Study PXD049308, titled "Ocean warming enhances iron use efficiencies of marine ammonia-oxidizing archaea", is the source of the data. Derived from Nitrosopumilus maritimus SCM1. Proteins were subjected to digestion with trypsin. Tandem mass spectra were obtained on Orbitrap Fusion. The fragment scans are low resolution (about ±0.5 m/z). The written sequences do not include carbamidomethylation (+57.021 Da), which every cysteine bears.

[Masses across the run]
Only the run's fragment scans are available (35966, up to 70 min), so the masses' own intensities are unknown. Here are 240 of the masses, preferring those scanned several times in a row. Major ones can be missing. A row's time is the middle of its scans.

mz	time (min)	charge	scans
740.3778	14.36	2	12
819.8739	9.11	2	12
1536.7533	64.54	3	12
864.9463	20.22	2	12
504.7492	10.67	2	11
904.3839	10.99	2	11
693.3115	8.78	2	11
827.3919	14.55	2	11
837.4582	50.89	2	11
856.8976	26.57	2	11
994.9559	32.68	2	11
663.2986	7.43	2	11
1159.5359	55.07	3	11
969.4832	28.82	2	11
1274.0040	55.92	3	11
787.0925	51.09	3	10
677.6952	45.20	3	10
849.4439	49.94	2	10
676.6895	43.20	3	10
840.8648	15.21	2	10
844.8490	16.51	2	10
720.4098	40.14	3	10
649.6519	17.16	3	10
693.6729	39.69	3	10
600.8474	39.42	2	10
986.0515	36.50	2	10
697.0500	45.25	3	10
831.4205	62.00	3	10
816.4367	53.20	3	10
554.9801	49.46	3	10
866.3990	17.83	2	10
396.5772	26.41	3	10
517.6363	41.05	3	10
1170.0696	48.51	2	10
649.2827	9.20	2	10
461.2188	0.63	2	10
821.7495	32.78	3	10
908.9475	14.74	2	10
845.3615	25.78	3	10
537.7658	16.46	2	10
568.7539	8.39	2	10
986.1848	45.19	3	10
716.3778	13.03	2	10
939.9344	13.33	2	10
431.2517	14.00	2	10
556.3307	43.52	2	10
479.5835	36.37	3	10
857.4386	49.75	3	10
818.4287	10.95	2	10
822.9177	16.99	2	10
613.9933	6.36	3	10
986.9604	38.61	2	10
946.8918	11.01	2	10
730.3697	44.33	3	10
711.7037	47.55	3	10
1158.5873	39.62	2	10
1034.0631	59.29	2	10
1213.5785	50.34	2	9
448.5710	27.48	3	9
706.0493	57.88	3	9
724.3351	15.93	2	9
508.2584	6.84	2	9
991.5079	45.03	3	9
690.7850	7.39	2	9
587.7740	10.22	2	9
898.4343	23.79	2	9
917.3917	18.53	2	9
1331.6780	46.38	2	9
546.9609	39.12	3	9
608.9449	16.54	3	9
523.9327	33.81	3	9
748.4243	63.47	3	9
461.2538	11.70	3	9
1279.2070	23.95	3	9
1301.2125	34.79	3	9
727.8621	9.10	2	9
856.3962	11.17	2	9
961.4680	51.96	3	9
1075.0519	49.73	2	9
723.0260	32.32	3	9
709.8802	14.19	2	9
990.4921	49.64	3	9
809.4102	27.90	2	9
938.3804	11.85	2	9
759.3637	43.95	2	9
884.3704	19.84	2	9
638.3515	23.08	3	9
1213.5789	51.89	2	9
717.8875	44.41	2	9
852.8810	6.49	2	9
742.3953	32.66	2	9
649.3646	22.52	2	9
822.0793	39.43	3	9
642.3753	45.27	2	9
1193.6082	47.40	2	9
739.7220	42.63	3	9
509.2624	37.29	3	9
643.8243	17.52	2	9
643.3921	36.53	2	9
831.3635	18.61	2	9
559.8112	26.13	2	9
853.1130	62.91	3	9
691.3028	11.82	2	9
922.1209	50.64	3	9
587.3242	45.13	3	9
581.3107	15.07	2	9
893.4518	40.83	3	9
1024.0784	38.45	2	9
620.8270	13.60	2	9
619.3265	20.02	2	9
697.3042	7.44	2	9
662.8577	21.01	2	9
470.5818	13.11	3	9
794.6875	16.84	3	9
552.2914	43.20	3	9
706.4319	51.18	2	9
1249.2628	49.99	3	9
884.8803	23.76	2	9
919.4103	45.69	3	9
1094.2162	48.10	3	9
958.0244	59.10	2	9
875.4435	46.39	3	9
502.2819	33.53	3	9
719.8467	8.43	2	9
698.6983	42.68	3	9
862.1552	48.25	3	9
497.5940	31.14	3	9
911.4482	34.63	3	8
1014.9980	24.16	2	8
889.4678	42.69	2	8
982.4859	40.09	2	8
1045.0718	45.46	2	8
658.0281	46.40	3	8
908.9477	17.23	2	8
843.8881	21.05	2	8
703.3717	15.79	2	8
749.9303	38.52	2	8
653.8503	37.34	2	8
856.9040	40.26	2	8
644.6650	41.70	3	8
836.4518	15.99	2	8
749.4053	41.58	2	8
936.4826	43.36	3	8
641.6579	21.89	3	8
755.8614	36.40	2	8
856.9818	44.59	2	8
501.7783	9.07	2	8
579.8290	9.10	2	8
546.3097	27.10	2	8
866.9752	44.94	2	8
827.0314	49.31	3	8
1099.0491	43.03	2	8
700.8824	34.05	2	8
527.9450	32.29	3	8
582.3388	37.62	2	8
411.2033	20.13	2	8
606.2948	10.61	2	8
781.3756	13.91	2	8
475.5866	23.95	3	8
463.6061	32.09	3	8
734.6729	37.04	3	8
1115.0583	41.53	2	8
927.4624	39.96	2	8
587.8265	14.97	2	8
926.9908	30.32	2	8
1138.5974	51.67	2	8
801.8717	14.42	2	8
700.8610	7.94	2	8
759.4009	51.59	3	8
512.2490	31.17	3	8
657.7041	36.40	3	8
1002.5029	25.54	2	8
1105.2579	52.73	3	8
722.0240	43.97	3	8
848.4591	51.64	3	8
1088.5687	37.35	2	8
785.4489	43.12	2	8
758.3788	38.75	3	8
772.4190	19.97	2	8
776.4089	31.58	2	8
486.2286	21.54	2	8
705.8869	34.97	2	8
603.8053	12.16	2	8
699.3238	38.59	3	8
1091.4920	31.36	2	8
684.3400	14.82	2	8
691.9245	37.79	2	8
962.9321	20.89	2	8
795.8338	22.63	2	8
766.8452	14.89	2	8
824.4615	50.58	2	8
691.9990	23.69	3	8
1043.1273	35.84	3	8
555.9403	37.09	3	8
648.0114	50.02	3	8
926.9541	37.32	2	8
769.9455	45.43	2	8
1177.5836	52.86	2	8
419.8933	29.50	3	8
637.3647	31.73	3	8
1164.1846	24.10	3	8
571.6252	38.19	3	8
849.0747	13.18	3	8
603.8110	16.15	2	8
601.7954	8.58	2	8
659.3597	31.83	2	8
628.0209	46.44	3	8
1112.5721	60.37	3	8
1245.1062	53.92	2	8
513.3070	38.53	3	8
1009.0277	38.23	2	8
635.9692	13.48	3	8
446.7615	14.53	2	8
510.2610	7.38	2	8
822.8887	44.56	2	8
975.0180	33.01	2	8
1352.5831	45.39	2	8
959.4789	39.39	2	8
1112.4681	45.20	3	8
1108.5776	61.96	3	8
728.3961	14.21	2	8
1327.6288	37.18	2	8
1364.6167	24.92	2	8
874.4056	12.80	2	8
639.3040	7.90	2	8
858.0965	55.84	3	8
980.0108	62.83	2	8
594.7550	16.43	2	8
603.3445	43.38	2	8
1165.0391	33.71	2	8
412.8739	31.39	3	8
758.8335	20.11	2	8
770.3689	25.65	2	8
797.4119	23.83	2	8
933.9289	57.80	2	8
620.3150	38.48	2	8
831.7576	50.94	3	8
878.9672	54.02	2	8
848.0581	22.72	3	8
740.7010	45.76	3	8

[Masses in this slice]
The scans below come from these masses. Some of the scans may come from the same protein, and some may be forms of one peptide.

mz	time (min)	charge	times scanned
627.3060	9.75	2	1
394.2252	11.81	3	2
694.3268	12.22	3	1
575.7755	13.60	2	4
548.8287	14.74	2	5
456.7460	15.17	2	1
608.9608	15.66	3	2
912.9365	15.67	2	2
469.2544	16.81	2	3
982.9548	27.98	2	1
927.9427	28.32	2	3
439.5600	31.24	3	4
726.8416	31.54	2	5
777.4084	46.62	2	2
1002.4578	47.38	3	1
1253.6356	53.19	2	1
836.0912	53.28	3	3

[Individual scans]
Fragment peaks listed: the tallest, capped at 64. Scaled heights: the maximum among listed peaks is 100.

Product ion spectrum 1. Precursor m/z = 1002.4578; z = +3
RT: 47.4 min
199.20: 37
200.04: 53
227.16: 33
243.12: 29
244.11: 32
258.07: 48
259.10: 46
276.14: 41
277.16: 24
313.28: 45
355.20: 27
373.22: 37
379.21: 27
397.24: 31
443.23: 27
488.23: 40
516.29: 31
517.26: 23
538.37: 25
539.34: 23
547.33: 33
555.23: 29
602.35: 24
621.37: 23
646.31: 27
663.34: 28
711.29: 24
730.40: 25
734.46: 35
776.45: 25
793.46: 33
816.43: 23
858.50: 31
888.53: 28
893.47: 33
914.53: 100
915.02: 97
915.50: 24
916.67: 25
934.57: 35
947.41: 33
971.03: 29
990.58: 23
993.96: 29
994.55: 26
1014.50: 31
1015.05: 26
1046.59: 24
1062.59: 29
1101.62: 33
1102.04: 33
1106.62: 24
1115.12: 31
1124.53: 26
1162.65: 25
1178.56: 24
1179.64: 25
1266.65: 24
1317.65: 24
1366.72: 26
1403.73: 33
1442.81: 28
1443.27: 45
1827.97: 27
ID: QAITAAGYGCMAAIDVDKYLTESADNQE
Confidence: fairly confident, 90%
Source protein: Thioredoxin reductase (Nmar_0672, A9A479)
Identified fragments: [(276.14, "y2"), (663.34, "y6"), (893.47, "y8"), (1403.73, "y26^2"), (200.04, "b2"), (313.28, "b3"), (776.45, "b8"), (1124.53, "b11"), (1266.65, "b13"), (646.31, "y6-NH3"), (397.24, "b4-NH3"), (538.37, "b6-H2O"), (816.43, "b9-NH3"), (1178.56, "b12-NH3"), (1106.62, "b11-H2O or y20-H2O^2")]

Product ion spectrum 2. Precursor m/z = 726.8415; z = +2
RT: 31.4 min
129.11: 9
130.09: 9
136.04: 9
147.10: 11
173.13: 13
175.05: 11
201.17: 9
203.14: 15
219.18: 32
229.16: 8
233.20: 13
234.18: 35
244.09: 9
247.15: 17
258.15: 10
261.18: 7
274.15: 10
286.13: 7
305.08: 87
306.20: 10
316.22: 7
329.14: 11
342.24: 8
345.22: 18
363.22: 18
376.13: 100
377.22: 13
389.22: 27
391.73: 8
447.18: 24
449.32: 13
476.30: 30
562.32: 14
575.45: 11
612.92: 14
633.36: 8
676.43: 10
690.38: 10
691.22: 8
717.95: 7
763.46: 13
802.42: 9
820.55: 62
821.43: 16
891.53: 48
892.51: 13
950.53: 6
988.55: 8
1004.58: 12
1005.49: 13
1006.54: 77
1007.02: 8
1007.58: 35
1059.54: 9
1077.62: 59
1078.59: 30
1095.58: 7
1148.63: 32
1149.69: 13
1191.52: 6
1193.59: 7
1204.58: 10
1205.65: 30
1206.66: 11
ID: [+42.0106]-MMAADAGSTVLESK
Confidence: confident, 99%
Source protein: Thioredoxin reductase (Nmar_0672, A9A479)
Identified fragments: [(147.10, "y1"), (234.18, "y2"), (363.22, "y3"), (476.30, "y4"), (575.45, "y5"), (676.43, "y6"), (763.46, "y7"), (820.55, "y8"), (891.53, "y9"), (1006.54, "y10"), (1077.62, "y11"), (1148.63, "y12"), (305.08, "b2"), (376.13, "b3"), (447.18, "b4"), (562.32, "b5"), (633.36, "b6"), (690.38, "b7"), (129.11, "y1-H2O"), (345.22, "y3-H2O"), (802.42, "y8-H2O"), (988.55, "y10-H2O"), (1059.54, "y11-H2O"), (1191.52, "a12"), (717.95, "prec-H2O^2"), (377.22, "b3 13C"), (821.43, "y8 13C"), (892.51, "y9 13C"), (1078.59, "y11 13C"), (1149.69, "y12 13C")]

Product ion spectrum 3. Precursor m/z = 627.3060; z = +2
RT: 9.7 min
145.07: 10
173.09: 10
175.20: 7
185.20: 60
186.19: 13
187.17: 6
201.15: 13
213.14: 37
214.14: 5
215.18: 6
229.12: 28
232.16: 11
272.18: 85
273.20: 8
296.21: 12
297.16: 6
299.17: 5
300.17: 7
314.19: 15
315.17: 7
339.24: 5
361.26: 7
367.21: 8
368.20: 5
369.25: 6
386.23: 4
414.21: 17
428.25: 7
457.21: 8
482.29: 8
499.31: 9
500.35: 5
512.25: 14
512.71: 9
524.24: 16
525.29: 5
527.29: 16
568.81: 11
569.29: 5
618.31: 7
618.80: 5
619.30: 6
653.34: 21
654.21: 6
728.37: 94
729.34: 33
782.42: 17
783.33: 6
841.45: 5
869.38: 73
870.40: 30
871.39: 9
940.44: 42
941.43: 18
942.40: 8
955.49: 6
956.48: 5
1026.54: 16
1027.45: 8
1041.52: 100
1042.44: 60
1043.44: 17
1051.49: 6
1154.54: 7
ID: VLTASEEYEGR
Confidence: confident, 99%
Source protein: Thioredoxin reductase (Nmar_0672, A9A479)
Identified fragments: [(175.20, "y1"), (232.16, "y2"), (361.26, "y3"), (524.24, "y4"), (653.34, "y5"), (782.42, "y6"), (869.38, "y7"), (940.44, "y8"), (1041.52, "y9"), (1154.54, "y10"), (213.14, "b2"), (314.19, "b3"), (215.18, "y2-NH3"), (512.25, "y9-H2O^2"), (568.81, "y10-H2O^2"), (296.21, "b3-H2O"), (367.21, "b4-H2O"), (185.20, "a2"), (1051.49, "a10"), (618.31, "prec-H2O^2"), (525.29, "y4 13C"), (654.21, "y5 13C"), (783.33, "y6 13C"), (870.40, "y7 13C"), (941.43, "y8 13C"), (1042.44, "y9 13C")]

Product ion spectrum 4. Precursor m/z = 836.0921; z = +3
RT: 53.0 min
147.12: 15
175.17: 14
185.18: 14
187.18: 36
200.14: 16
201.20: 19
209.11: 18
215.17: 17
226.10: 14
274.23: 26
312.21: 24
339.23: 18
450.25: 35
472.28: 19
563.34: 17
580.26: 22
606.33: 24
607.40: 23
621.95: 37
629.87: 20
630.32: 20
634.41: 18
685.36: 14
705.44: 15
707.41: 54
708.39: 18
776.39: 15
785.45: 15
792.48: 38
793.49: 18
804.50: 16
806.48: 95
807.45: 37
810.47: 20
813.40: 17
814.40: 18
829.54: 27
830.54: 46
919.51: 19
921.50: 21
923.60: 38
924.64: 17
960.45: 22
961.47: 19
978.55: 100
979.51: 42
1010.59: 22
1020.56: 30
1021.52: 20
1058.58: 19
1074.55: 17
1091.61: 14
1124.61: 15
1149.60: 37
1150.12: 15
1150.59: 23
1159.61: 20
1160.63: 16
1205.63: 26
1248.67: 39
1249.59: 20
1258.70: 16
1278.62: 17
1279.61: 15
ID: ISSSAQTELQNVVETIVTENESK
Confidence: confident, 99%
Source protein: RNA-binding protein (Nmar_1382, A9A2N9)
Identified fragments: [(147.12, "y1"), (606.33, "y5"), (707.41, "y6"), (806.48, "y7"), (919.51, "y8"), (1020.56, "y9"), (1149.60, "y10"), (1248.67, "y11"), (201.20, "b2"), (804.50, "b8"), (1159.61, "b11"), (580.26, "b11^2"), (1258.70, "b12"), (629.87, "b12^2"), (785.45, "b15-H2O^2"), (776.39, "a8"), (708.39, "y6 13C"), (807.45, "y7 13C"), (1021.52, "y9 13C"), (1160.63, "b11 13C"), (1249.59, "y11 13C")]

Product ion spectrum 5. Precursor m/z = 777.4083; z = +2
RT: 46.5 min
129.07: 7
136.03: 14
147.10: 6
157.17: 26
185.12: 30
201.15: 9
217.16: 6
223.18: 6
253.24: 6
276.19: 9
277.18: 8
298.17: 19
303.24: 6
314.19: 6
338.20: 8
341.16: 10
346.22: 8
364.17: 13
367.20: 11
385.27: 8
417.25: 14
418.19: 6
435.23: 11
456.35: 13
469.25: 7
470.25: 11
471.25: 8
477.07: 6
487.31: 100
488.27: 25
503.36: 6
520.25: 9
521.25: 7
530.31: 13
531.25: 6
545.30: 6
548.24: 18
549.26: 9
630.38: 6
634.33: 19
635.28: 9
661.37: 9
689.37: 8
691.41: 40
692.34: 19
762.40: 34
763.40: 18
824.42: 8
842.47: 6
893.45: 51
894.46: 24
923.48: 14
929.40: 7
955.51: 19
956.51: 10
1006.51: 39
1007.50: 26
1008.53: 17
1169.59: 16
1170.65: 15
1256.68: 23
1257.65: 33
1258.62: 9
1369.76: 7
ID: ALISYIMAGFPNEK
Confidence: confident, 99%
Source protein: Tryptophan synthase alpha chain (trpA, A9A2A1)
Identified fragments: [(147.10, "y1"), (276.19, "y2"), (487.31, "y4"), (634.33, "y5"), (691.41, "y6"), (762.40, "y7"), (893.45, "y8"), (1006.51, "y9"), (1169.59, "y10"), (1256.68, "y11"), (1369.76, "y12"), (185.12, "b2"), (298.17, "b3"), (385.27, "b4"), (548.24, "b5"), (661.37, "b6"), (129.07, "y1-H2O"), (469.25, "y4-H2O"), (470.25, "y4-NH3"), (367.20, "b4-H2O"), (530.31, "b5-H2O"), (157.17, "a2"), (520.25, "a5"), (136.03, "immonium Y"), (488.27, "y4 13C"), (635.28, "y5 13C"), (692.34, "y6 13C"), (763.40, "y7 13C"), (894.46, "y8 13C"), (1007.50, "y9 13C")]

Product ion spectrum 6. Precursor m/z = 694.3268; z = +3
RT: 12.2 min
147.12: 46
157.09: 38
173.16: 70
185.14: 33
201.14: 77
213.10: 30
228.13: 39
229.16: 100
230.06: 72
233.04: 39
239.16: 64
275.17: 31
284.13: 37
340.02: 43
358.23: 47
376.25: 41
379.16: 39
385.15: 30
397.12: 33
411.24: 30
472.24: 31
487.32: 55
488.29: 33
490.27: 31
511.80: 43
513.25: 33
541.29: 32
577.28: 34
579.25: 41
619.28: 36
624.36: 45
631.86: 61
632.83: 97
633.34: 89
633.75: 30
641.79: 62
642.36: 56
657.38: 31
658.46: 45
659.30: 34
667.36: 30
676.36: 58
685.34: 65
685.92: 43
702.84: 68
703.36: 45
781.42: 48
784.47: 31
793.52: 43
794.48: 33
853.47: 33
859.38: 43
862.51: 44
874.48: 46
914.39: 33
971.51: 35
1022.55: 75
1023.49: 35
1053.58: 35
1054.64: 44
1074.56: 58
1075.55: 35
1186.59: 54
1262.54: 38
ID: LDEYGVAASTGSACSVHTQK
Confidence: confident, 99%
Source protein: cysteine desulfurase (Nmar_0341, A9A453)
Identified fragments: [(147.12, "y1"), (275.17, "y2"), (376.25, "y3"), (513.25, "y4"), (859.38, "y7"), (1074.56, "y10"), (1262.54, "y12"), (631.86, "y12^2"), (667.36, "y13^2"), (702.84, "y14^2"), (862.51, "y17^2"), (229.16, "b2"), (358.23, "b3"), (853.47, "b17^2"), (201.14, "a2"), (1075.55, "y10 13C")]

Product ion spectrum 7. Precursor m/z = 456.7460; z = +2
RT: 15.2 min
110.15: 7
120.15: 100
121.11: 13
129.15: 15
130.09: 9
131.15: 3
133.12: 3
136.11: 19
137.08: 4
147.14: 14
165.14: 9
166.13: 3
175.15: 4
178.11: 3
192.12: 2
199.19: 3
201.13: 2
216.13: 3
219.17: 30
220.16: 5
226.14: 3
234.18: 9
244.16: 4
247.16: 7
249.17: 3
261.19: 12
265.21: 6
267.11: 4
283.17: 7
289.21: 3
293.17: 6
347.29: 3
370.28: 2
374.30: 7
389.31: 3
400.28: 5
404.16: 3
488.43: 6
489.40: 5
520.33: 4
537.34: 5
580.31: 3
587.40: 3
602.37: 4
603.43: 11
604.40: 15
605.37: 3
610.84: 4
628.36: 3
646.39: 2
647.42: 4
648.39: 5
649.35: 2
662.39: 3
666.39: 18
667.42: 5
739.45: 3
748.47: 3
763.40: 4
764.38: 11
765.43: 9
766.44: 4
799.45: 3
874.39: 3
ID: FVEYLNK
Confidence: confident, 99%
Source protein: RNA-binding protein (Nmar_1382, A9A2N9)
Identified fragments: [(147.14, "y1"), (261.19, "y2"), (374.30, "y3"), (537.34, "y4"), (666.39, "y5"), (765.43, "y6"), (247.16, "b2"), (766.44, "b6"), (129.15, "y1-H2O"), (244.16, "y2-NH3"), (520.33, "y4-NH3"), (648.39, "y5-H2O"), (219.17, "a2"), (136.11, "immonium Y"), (667.42, "y5 13C")]

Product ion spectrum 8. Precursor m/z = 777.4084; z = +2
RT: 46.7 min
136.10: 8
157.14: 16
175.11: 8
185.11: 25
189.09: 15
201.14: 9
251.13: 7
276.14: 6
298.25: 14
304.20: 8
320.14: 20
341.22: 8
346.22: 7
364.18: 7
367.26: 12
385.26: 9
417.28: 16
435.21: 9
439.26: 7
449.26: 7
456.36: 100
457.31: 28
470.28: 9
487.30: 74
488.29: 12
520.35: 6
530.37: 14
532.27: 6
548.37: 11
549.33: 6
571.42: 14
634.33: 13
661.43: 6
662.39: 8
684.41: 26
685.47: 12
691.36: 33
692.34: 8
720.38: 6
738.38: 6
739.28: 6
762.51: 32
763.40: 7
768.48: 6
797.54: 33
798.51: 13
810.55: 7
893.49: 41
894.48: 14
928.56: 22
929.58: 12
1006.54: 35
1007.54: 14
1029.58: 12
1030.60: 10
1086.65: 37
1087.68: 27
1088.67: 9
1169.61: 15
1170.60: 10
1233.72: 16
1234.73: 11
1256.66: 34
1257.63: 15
The same precursor as scan 5 and at about the same time. Shared peaks include that scan's y4, y5, y6, y7, y8, y9, y10 and y11.
ID: ALISYIMAGFPNEK
Confidence: confident, 99%
Source protein: Tryptophan synthase alpha chain (trpA, A9A2A1)
Identified fragments: [(276.14, "y2"), (487.30, "y4"), (634.33, "y5"), (691.36, "y6"), (762.51, "y7"), (893.49, "y8"), (1006.54, "y9"), (1169.61, "y10"), (1256.66, "y11"), (185.11, "b2"), (298.25, "b3"), (385.26, "b4"), (548.37, "b5"), (661.43, "b6"), (470.28, "y4-NH3"), (367.26, "b4-H2O"), (530.37, "b5-H2O"), (157.14, "a2"), (520.35, "a5"), (768.48, "prec-H2O^2"), (136.10, "immonium Y"), (488.29, "y4 13C"), (692.34, "y6 13C"), (763.40, "y7 13C"), (894.48, "y8 13C"), (1007.54, "y9 13C"), (1170.60, "y10 13C"), (1257.63, "y11 13C")]

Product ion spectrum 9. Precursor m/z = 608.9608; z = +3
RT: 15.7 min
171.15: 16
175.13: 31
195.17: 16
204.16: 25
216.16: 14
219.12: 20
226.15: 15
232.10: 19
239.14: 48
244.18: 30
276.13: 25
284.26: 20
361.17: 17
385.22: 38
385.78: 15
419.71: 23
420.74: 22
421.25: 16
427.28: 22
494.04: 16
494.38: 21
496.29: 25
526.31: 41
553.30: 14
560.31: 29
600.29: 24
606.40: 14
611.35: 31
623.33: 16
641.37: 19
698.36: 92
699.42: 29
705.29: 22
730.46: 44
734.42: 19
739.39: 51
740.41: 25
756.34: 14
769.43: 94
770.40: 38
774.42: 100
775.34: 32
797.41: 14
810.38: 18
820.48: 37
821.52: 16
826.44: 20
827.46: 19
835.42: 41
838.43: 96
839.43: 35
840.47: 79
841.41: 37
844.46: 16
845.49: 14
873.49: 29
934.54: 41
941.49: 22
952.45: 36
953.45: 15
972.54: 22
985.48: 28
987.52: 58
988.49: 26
ID: THTNVEGVFAAGDVHDR
Confidence: confident, 99%
Source protein: Thioredoxin reductase (Nmar_0672, A9A479)
Identified fragments: [(175.13, "y1"), (427.28, "y3"), (526.31, "y4"), (641.37, "y5"), (698.36, "y6"), (769.43, "y7"), (385.22, "y7^2"), (840.47, "y8"), (987.52, "y9"), (494.38, "y9^2"), (496.29, "y14^3"), (239.14, "b2"), (553.30, "b5"), (739.39, "b7"), (838.43, "b8"), (419.71, "b8^2"), (985.48, "b9"), (623.33, "y5-H2O"), (699.42, "y6 13C"), (740.41, "b7 13C"), (770.40, "y7 13C"), (839.43, "b8 13C"), (841.41, "y8 13C"), (988.49, "y9 13C")]

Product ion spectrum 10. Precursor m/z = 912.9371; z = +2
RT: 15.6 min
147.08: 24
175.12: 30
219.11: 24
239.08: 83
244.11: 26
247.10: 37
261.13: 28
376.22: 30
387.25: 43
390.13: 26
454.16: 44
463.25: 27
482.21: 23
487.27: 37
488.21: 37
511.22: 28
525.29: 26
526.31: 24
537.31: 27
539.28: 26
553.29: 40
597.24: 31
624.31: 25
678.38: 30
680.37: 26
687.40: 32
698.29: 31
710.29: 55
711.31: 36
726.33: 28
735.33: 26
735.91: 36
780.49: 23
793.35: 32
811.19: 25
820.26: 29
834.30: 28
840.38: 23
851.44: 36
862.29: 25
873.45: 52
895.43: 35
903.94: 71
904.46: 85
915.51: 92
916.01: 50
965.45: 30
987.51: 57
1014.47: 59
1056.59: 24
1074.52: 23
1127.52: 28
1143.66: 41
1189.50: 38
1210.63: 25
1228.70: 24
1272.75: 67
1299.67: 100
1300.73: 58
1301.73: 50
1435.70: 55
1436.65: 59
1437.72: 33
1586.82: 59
Same neutral mass as scan 9, at another charge and at about the same time. Shared peaks include scan 9's b2, b5, y1, y4, y6, y8 and y9.
ID: THTNVEGVFAAGDVHDR
Confidence: confident, 99%
Source protein: Thioredoxin reductase (Nmar_0672, A9A479)
Identified fragments: [(175.12, "y1"), (526.31, "y4"), (698.29, "y6"), (840.38, "y8"), (987.51, "y9"), (1143.66, "y11"), (1272.75, "y12"), (1586.82, "y15"), (239.08, "b2"), (454.16, "b4"), (553.29, "b5"), (1056.59, "b10"), (1127.52, "b11"), (1299.67, "b13"), (624.31, "y5-NH3"), (680.37, "y6-H2O"), (525.29, "a5"), (903.94, "prec-H2O^2"), (1300.73, "b13 13C")]

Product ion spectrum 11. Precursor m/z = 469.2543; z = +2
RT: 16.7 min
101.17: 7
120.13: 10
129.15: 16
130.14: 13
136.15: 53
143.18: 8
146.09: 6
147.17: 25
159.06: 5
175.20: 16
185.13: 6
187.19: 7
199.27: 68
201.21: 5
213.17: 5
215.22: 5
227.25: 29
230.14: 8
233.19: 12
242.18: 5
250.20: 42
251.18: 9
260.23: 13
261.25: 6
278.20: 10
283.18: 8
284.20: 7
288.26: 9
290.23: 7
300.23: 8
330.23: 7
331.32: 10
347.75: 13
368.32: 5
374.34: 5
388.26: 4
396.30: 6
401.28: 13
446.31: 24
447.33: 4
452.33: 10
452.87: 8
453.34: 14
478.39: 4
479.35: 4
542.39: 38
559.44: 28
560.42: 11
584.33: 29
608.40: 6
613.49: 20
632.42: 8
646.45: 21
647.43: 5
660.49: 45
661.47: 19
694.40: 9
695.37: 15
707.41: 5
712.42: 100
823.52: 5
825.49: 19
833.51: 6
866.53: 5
ID: NYTIDAIK
Confidence: confident, 99%
Source protein: Tryptophan synthase alpha chain (trpA, A9A2A1)
Identified fragments: [(147.17, "y1"), (260.23, "y2"), (331.32, "y3"), (446.31, "y4"), (559.44, "y5"), (660.49, "y6"), (823.52, "y7"), (278.20, "b2"), (129.15, "y1-H2O"), (242.18, "y2-H2O"), (542.39, "y5-NH3"), (250.20, "a2"), (136.15, "immonium Y"), (447.33, "y4 13C"), (560.42, "y5 13C"), (661.47, "y6 13C")]

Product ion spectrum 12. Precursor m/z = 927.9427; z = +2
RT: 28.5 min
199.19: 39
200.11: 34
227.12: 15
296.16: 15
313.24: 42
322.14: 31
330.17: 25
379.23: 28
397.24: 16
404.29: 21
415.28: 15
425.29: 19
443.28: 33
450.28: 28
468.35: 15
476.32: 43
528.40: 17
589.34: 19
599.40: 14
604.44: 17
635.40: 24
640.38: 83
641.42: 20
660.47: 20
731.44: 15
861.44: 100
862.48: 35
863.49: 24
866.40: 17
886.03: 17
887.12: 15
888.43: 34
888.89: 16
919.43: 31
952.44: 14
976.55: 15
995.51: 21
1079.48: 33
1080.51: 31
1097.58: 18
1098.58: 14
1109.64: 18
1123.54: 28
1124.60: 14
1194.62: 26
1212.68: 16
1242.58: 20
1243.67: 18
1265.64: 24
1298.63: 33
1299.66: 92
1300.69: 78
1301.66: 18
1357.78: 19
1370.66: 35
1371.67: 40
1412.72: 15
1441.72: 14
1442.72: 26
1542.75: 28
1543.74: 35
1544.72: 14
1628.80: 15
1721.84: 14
ID: QAITAAGYGCMAAIDVDK
Confidence: confident, 99%
Source protein: Thioredoxin reductase (Nmar_0672, A9A479)
Identified fragments: [(476.32, "y4"), (589.34, "y5"), (660.47, "y6"), (731.44, "y7"), (1079.48, "y10"), (1242.58, "y11"), (1299.66, "y12"), (1370.66, "y13"), (1441.72, "y14"), (1542.75, "y15"), (313.24, "b3"), (296.16, "b3-NH3"), (397.24, "b4-NH3"), (468.35, "b5-NH3"), (976.55, "b10-NH3"), (528.40, "a6"), (1243.67, "y11 13C"), (1300.69, "y12 13C")]

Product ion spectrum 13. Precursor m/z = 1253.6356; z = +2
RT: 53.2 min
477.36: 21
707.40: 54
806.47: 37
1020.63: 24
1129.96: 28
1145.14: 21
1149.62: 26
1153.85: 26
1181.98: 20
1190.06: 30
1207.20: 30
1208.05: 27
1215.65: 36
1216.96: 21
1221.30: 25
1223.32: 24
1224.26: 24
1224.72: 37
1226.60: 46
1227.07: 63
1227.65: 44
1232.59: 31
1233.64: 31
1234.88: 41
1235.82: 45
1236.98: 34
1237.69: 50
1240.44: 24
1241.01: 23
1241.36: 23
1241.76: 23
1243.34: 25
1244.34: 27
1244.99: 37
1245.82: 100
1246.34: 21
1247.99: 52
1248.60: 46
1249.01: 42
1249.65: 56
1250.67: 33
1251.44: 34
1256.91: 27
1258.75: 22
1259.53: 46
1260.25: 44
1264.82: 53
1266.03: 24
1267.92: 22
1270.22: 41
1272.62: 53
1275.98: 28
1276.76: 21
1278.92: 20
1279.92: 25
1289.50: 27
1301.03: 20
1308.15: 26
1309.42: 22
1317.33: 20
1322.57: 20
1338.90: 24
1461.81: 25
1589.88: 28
Same neutral mass as scan 4, at another charge and at about the same time. Shared peaks include scan 4's b12, y6, y7, y9, y10 and y11.
ID: ISSSAQTELQNVVETIVTENESK
Confidence: fairly confident, 90%
Source protein: RNA-binding protein (Nmar_1382, A9A2N9)
Identified fragments: [(477.36, "y4"), (707.40, "y6"), (806.47, "y7"), (1020.63, "y9"), (1149.62, "y10"), (1248.60, "y11"), (1461.81, "y13"), (1589.88, "y14"), (1153.85, "y21^2"), (1258.75, "b12"), (1241.76, "b12-NH3"), (1244.99, "prec-H2O^2")]

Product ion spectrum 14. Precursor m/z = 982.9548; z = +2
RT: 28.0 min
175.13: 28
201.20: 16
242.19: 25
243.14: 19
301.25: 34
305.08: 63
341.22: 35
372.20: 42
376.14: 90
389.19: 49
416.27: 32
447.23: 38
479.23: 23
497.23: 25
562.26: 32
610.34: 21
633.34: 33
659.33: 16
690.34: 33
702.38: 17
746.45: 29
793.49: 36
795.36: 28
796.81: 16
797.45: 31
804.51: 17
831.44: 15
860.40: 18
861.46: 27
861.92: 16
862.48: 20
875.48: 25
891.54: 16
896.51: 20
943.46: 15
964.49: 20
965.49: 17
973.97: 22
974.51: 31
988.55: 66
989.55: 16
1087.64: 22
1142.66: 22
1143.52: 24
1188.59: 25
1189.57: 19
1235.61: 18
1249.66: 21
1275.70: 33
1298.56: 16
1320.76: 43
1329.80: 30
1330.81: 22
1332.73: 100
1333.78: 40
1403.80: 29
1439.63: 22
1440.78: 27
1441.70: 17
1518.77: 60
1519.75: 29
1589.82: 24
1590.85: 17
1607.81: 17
Compared with scan 2, the neutral mass is about 512.23 Da heavier. Shared peaks include scan 2's b2, b3, b4, b5, b6 and b7. Moved by the same mass: that scan's y1 to 659.33 (y6 here), y2 to 746.45 (y7 here), y3 to 875.48 (y8 here), y4 to 988.55 (y9 here), y5 to 1087.64 (y10 here).
ID: [+42.0106]-MMAADAGSTVLESKDDGPK
Confidence: confident, 99%
Source protein: Thioredoxin reductase (Nmar_0672, A9A479)
Identified fragments: [(301.25, "y3"), (416.27, "y4"), (659.33, "y6"), (746.45, "y7"), (875.48, "y8"), (988.55, "y9"), (1087.64, "y10"), (1188.59, "y11"), (1275.70, "y12"), (1332.73, "y13"), (1403.80, "y14"), (702.38, "y14^2"), (1518.77, "y15"), (1589.82, "y16"), (795.36, "y16^2"), (896.51, "y18^2"), (305.08, "b2"), (376.14, "b3"), (447.23, "b4"), (562.26, "b5"), (633.34, "b6"), (690.34, "b7"), (860.40, "b9-H2O"), (973.97, "prec-H2O^2"), (989.55, "y9 13C"), (1189.57, "y11 13C"), (1333.78, "y13 13C"), (1519.75, "y15 13C"), (1590.85, "y16 13C")]

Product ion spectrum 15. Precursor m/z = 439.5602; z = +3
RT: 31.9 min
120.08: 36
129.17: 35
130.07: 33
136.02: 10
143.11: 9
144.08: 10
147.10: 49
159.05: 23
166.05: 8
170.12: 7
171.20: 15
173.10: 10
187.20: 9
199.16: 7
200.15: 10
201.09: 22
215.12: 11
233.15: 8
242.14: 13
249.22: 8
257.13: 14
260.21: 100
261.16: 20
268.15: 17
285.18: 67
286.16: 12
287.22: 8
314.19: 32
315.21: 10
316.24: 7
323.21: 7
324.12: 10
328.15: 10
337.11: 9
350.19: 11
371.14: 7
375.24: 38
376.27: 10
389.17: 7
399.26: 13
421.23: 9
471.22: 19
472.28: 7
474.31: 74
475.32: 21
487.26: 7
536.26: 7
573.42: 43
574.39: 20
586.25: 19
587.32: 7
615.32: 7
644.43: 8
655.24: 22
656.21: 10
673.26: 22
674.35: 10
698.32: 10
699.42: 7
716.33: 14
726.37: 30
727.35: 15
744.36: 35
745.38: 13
ID: FHWDSAVVDIK
Confidence: confident, 99%
Source protein: Thioredoxin reductase (Nmar_0672, A9A479)
Identified fragments: [(147.10, "y1"), (260.21, "y2"), (375.24, "y3"), (474.31, "y4"), (573.42, "y5"), (644.43, "y6"), (285.18, "b2"), (143.11, "b2^2"), (471.22, "b3"), (586.25, "b4"), (673.26, "b5"), (337.11, "b5^2"), (744.36, "b6"), (129.17, "y1-H2O"), (655.24, "b5-H2O"), (328.15, "b5-H2O^2"), (257.13, "a2"), (120.08, "immonium F"), (159.05, "immonium W"), (376.27, "y3 13C"), (472.28, "b3 13C"), (475.32, "y4 13C"), (574.39, "y5 13C"), (587.32, "b4 13C"), (656.21, "b5-H2O 13C"), (674.35, "b5 13C"), (745.38, "b6 13C")]

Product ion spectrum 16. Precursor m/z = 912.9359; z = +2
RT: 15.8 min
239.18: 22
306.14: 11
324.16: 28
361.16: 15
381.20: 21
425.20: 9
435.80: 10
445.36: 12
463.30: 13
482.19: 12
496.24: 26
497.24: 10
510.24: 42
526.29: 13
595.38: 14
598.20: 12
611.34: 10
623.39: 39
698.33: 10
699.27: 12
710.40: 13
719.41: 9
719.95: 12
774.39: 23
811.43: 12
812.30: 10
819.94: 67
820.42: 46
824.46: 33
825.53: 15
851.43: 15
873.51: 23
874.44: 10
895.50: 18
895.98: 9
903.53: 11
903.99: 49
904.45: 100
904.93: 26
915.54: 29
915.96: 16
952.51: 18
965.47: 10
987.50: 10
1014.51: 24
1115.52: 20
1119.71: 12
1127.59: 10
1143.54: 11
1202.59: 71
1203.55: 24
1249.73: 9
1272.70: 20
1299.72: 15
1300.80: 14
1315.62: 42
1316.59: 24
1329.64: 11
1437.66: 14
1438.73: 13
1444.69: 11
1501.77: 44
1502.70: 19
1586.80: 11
Same precursor as scan 10 and at about the same time. Shared peaks include scan 10's b11, b13, y4, y6, y9, y11, y12 and y15.
ID: THTNVEGVFAAGDVHDR
Confidence: fairly confident, 90%
Source protein: Thioredoxin reductase (Nmar_0672, A9A479)
Identified fragments: [(526.29, "y4"), (698.33, "y6"), (987.50, "y9"), (1143.54, "y11"), (1272.70, "y12"), (1586.80, "y15"), (239.18, "b2"), (1127.59, "b11"), (1299.72, "b13"), (623.39, "y5-H2O"), (820.42, "b8-H2O"), (903.99, "prec-H2O^2"), (1300.80, "b13 13C")]

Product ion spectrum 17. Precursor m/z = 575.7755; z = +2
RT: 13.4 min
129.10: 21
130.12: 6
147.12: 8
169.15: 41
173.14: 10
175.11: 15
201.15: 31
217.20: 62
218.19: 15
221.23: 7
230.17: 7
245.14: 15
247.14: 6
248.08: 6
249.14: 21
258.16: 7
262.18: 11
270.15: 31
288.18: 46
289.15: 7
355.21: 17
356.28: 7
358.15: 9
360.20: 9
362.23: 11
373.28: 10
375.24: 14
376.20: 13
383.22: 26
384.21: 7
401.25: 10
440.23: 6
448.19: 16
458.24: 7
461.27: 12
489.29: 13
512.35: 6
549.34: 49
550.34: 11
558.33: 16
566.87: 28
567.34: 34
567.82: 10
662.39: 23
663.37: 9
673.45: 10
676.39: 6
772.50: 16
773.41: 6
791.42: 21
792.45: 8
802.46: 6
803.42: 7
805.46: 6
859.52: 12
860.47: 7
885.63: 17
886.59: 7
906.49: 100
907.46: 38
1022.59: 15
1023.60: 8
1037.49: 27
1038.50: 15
ID: IMDEITGESR
Confidence: confident, 99%
Source protein: RNA-binding protein (Nmar_1382, A9A2N9)
Identified fragments: [(175.11, "y1"), (262.18, "y2"), (448.19, "y4"), (549.34, "y5"), (662.39, "y6"), (791.42, "y7"), (906.49, "y8"), (1037.49, "y9"), (245.14, "b2"), (360.20, "b3"), (489.29, "b4"), (373.28, "y3-H2O"), (217.20, "a2"), (461.27, "a4"), (566.87, "prec-H2O^2"), (550.34, "y5 13C"), (663.37, "y6 13C"), (792.45, "y7 13C"), (907.46, "y8 13C"), (1038.50, "y9 13C")]

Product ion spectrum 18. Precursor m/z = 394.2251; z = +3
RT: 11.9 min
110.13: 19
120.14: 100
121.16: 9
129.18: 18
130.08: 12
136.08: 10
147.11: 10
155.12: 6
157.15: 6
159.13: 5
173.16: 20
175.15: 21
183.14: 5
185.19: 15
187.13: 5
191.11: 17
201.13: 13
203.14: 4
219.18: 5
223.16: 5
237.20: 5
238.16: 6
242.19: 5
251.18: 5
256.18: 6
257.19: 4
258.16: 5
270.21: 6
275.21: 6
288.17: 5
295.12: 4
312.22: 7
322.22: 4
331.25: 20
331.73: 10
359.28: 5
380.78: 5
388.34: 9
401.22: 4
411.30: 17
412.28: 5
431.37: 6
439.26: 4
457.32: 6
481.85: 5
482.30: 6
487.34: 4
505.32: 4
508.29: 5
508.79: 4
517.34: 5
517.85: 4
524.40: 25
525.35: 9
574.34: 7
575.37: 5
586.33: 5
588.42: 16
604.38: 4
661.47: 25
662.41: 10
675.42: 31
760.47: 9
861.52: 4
ID: FATTVHLVHR
Confidence: confident, 99%
Source protein: Thioredoxin reductase (Nmar_0672, A9A479)
Identified fragments: [(175.15, "y1"), (312.22, "y2"), (411.30, "y3"), (524.40, "y4"), (661.47, "y5"), (331.25, "y5^2"), (760.47, "y6"), (380.78, "y6^2"), (861.52, "y7"), (431.37, "y7^2"), (481.85, "y8^2"), (517.34, "y9^2"), (219.18, "b2"), (201.13, "b2-H2O"), (191.11, "a2"), (388.34, "prec-H2O^3"), (110.13, "immonium H"), (120.14, "immonium F"), (412.28, "y3 13C"), (525.35, "y4 13C"), (662.41, "y5 13C")]

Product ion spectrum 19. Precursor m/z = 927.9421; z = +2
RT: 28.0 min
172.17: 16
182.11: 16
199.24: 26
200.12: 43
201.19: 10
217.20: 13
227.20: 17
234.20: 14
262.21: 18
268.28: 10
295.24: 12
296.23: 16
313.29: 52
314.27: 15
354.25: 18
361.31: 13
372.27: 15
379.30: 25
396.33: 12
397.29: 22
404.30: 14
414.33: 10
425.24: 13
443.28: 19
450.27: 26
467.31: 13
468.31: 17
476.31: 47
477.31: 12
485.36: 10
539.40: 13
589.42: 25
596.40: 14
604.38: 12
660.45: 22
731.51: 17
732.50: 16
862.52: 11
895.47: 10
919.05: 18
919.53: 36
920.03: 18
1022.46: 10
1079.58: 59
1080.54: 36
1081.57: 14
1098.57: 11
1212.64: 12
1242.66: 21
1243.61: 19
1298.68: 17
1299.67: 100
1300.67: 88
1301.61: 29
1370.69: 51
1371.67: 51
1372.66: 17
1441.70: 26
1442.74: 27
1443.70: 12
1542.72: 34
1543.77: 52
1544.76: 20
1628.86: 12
The same precursor as scan 12 and at about the same time. Shared peaks include scan 12's y6, y7, y10, y11, y12, y13, y14 and y15.
ID: QAITAAGYGCMAAIDVDK
Confidence: confident, 99%
Source protein: Thioredoxin reductase (Nmar_0672, A9A479)
Identified fragments: [(262.21, "y2"), (361.31, "y3"), (476.31, "y4"), (589.42, "y5"), (660.45, "y6"), (731.51, "y7"), (862.52, "y8"), (1022.46, "y9"), (1079.58, "y10"), (1242.66, "y11"), (1299.67, "y12"), (1370.69, "y13"), (1441.70, "y14"), (1542.72, "y15"), (200.12, "b2"), (313.29, "b3"), (414.33, "b4"), (485.36, "b5"), (182.11, "b2-H2O"), (295.24, "b3-H2O"), (296.23, "b3-NH3"), (396.33, "b4-H2O"), (397.29, "b4-NH3"), (467.31, "b5-H2O"), (468.31, "b5-NH3"), (539.40, "b6-NH3"), (596.40, "b7-NH3"), (172.17, "a2"), (919.05, "prec-H2O^2"), (477.31, "y4 13C"), (1080.54, "y10 13C"), (1243.61, "y11 13C"), (1300.67, "y12 13C"), (1371.67, "y13 13C"), (1442.74, "y14 13C")]

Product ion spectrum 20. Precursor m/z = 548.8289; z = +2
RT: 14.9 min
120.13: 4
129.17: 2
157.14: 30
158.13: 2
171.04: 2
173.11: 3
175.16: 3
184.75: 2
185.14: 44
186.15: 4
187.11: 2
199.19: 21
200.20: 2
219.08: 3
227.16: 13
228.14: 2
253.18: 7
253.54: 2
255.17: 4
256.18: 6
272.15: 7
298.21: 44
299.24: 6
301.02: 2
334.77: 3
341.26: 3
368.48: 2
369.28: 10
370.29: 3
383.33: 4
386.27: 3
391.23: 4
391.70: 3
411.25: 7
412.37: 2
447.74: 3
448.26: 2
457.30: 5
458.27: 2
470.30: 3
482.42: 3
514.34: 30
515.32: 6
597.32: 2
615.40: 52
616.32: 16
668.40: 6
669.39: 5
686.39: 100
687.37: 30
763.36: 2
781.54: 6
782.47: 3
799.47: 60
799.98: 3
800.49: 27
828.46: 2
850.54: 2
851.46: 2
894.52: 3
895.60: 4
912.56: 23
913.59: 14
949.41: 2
ID: AIIIATGANPR
Confidence: confident, 99%
Source protein: Thioredoxin reductase (Nmar_0672, A9A479)
Identified fragments: [(175.16, "y1"), (272.15, "y2"), (386.27, "y3"), (457.30, "y4"), (514.34, "y5"), (615.40, "y6"), (686.39, "y7"), (799.47, "y8"), (912.56, "y9"), (185.14, "b2"), (298.21, "b3"), (411.25, "b4"), (482.42, "b5"), (255.17, "y2-NH3"), (369.28, "y3-NH3"), (597.32, "y6-H2O"), (668.40, "y7-H2O"), (781.54, "y8-H2O"), (895.60, "y9-NH3"), (383.33, "a4"), (157.14, "a2 or y1-H2O"), (370.29, "y3-NH3 13C"), (412.37, "b4 13C"), (458.27, "y4 13C"), (515.32, "y5 13C"), (616.32, "y6 13C"), (687.37, "y7 13C"), (913.59, "y9 13C")]

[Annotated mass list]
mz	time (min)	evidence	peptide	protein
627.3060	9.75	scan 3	VLTASEEYEGR	Thioredoxin reductase (A9A479)
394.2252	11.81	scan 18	FATTVHLVHR	Thioredoxin reductase (A9A479)
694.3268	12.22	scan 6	LDEYGVAASTGSACSVHTQK	cysteine desulfurase (A9A453)
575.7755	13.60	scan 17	IMDEITGESR	RNA-binding protein (A9A2N9)
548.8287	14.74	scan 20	AIIIATGANPR	Thioredoxin reductase (A9A479)
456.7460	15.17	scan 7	FVEYLNK	RNA-binding protein (A9A2N9)
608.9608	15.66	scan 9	THTNVEGVFAAGDVHDR	Thioredoxin reductase (A9A479)
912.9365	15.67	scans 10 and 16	THTNVEGVFAAGDVHDR	Thioredoxin reductase (A9A479)
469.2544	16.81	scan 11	NYTIDAIK	trpA
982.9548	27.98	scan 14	[+42.0106]-MMAADAGSTVLESKDDGPK	Thioredoxin reductase (A9A479)
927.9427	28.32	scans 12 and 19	QAITAAGYGCMAAIDVDK	Thioredoxin reductase (A9A479)
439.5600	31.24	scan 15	FHWDSAVVDIK	Thioredoxin reductase (A9A479)
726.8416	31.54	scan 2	[+42.0106]-MMAADAGSTVLESK	Thioredoxin reductase (A9A479)
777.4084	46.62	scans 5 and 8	ALISYIMAGFPNEK	trpA
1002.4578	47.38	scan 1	QAITAAGYGCMAAIDVDKYLTESADNQE	Thioredoxin reductase (A9A479)
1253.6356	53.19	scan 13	ISSSAQTELQNVVETIVTENESK	RNA-binding protein (A9A2N9)
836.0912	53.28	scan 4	ISSSAQTELQNVVETIVTENESK	RNA-binding protein (A9A2N9)

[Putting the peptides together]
- Scans 1, 2, 3, 9, 10, 12, 14, 15, 16, 18, 19 and 20: 9 peptides of Thioredoxin reductase (Nmar_0672, A9A479). These scans cover residues 1-19, 118-139, 189-198, 220-230, 287-303 and 307-334 of its 334 residues.
- Scans 4, 7, 13 and 17: 3 peptides of RNA-binding protein (Nmar_1382, A9A2N9). These scans cover residues 86-115 and 172-181 of its 188 residues.
- Scans 5, 8 and 11: 2 peptides of Tryptophan synthase alpha chain (trpA, A9A2A1). These scans cover residues 18-31 and 189-196 of its 268 residues.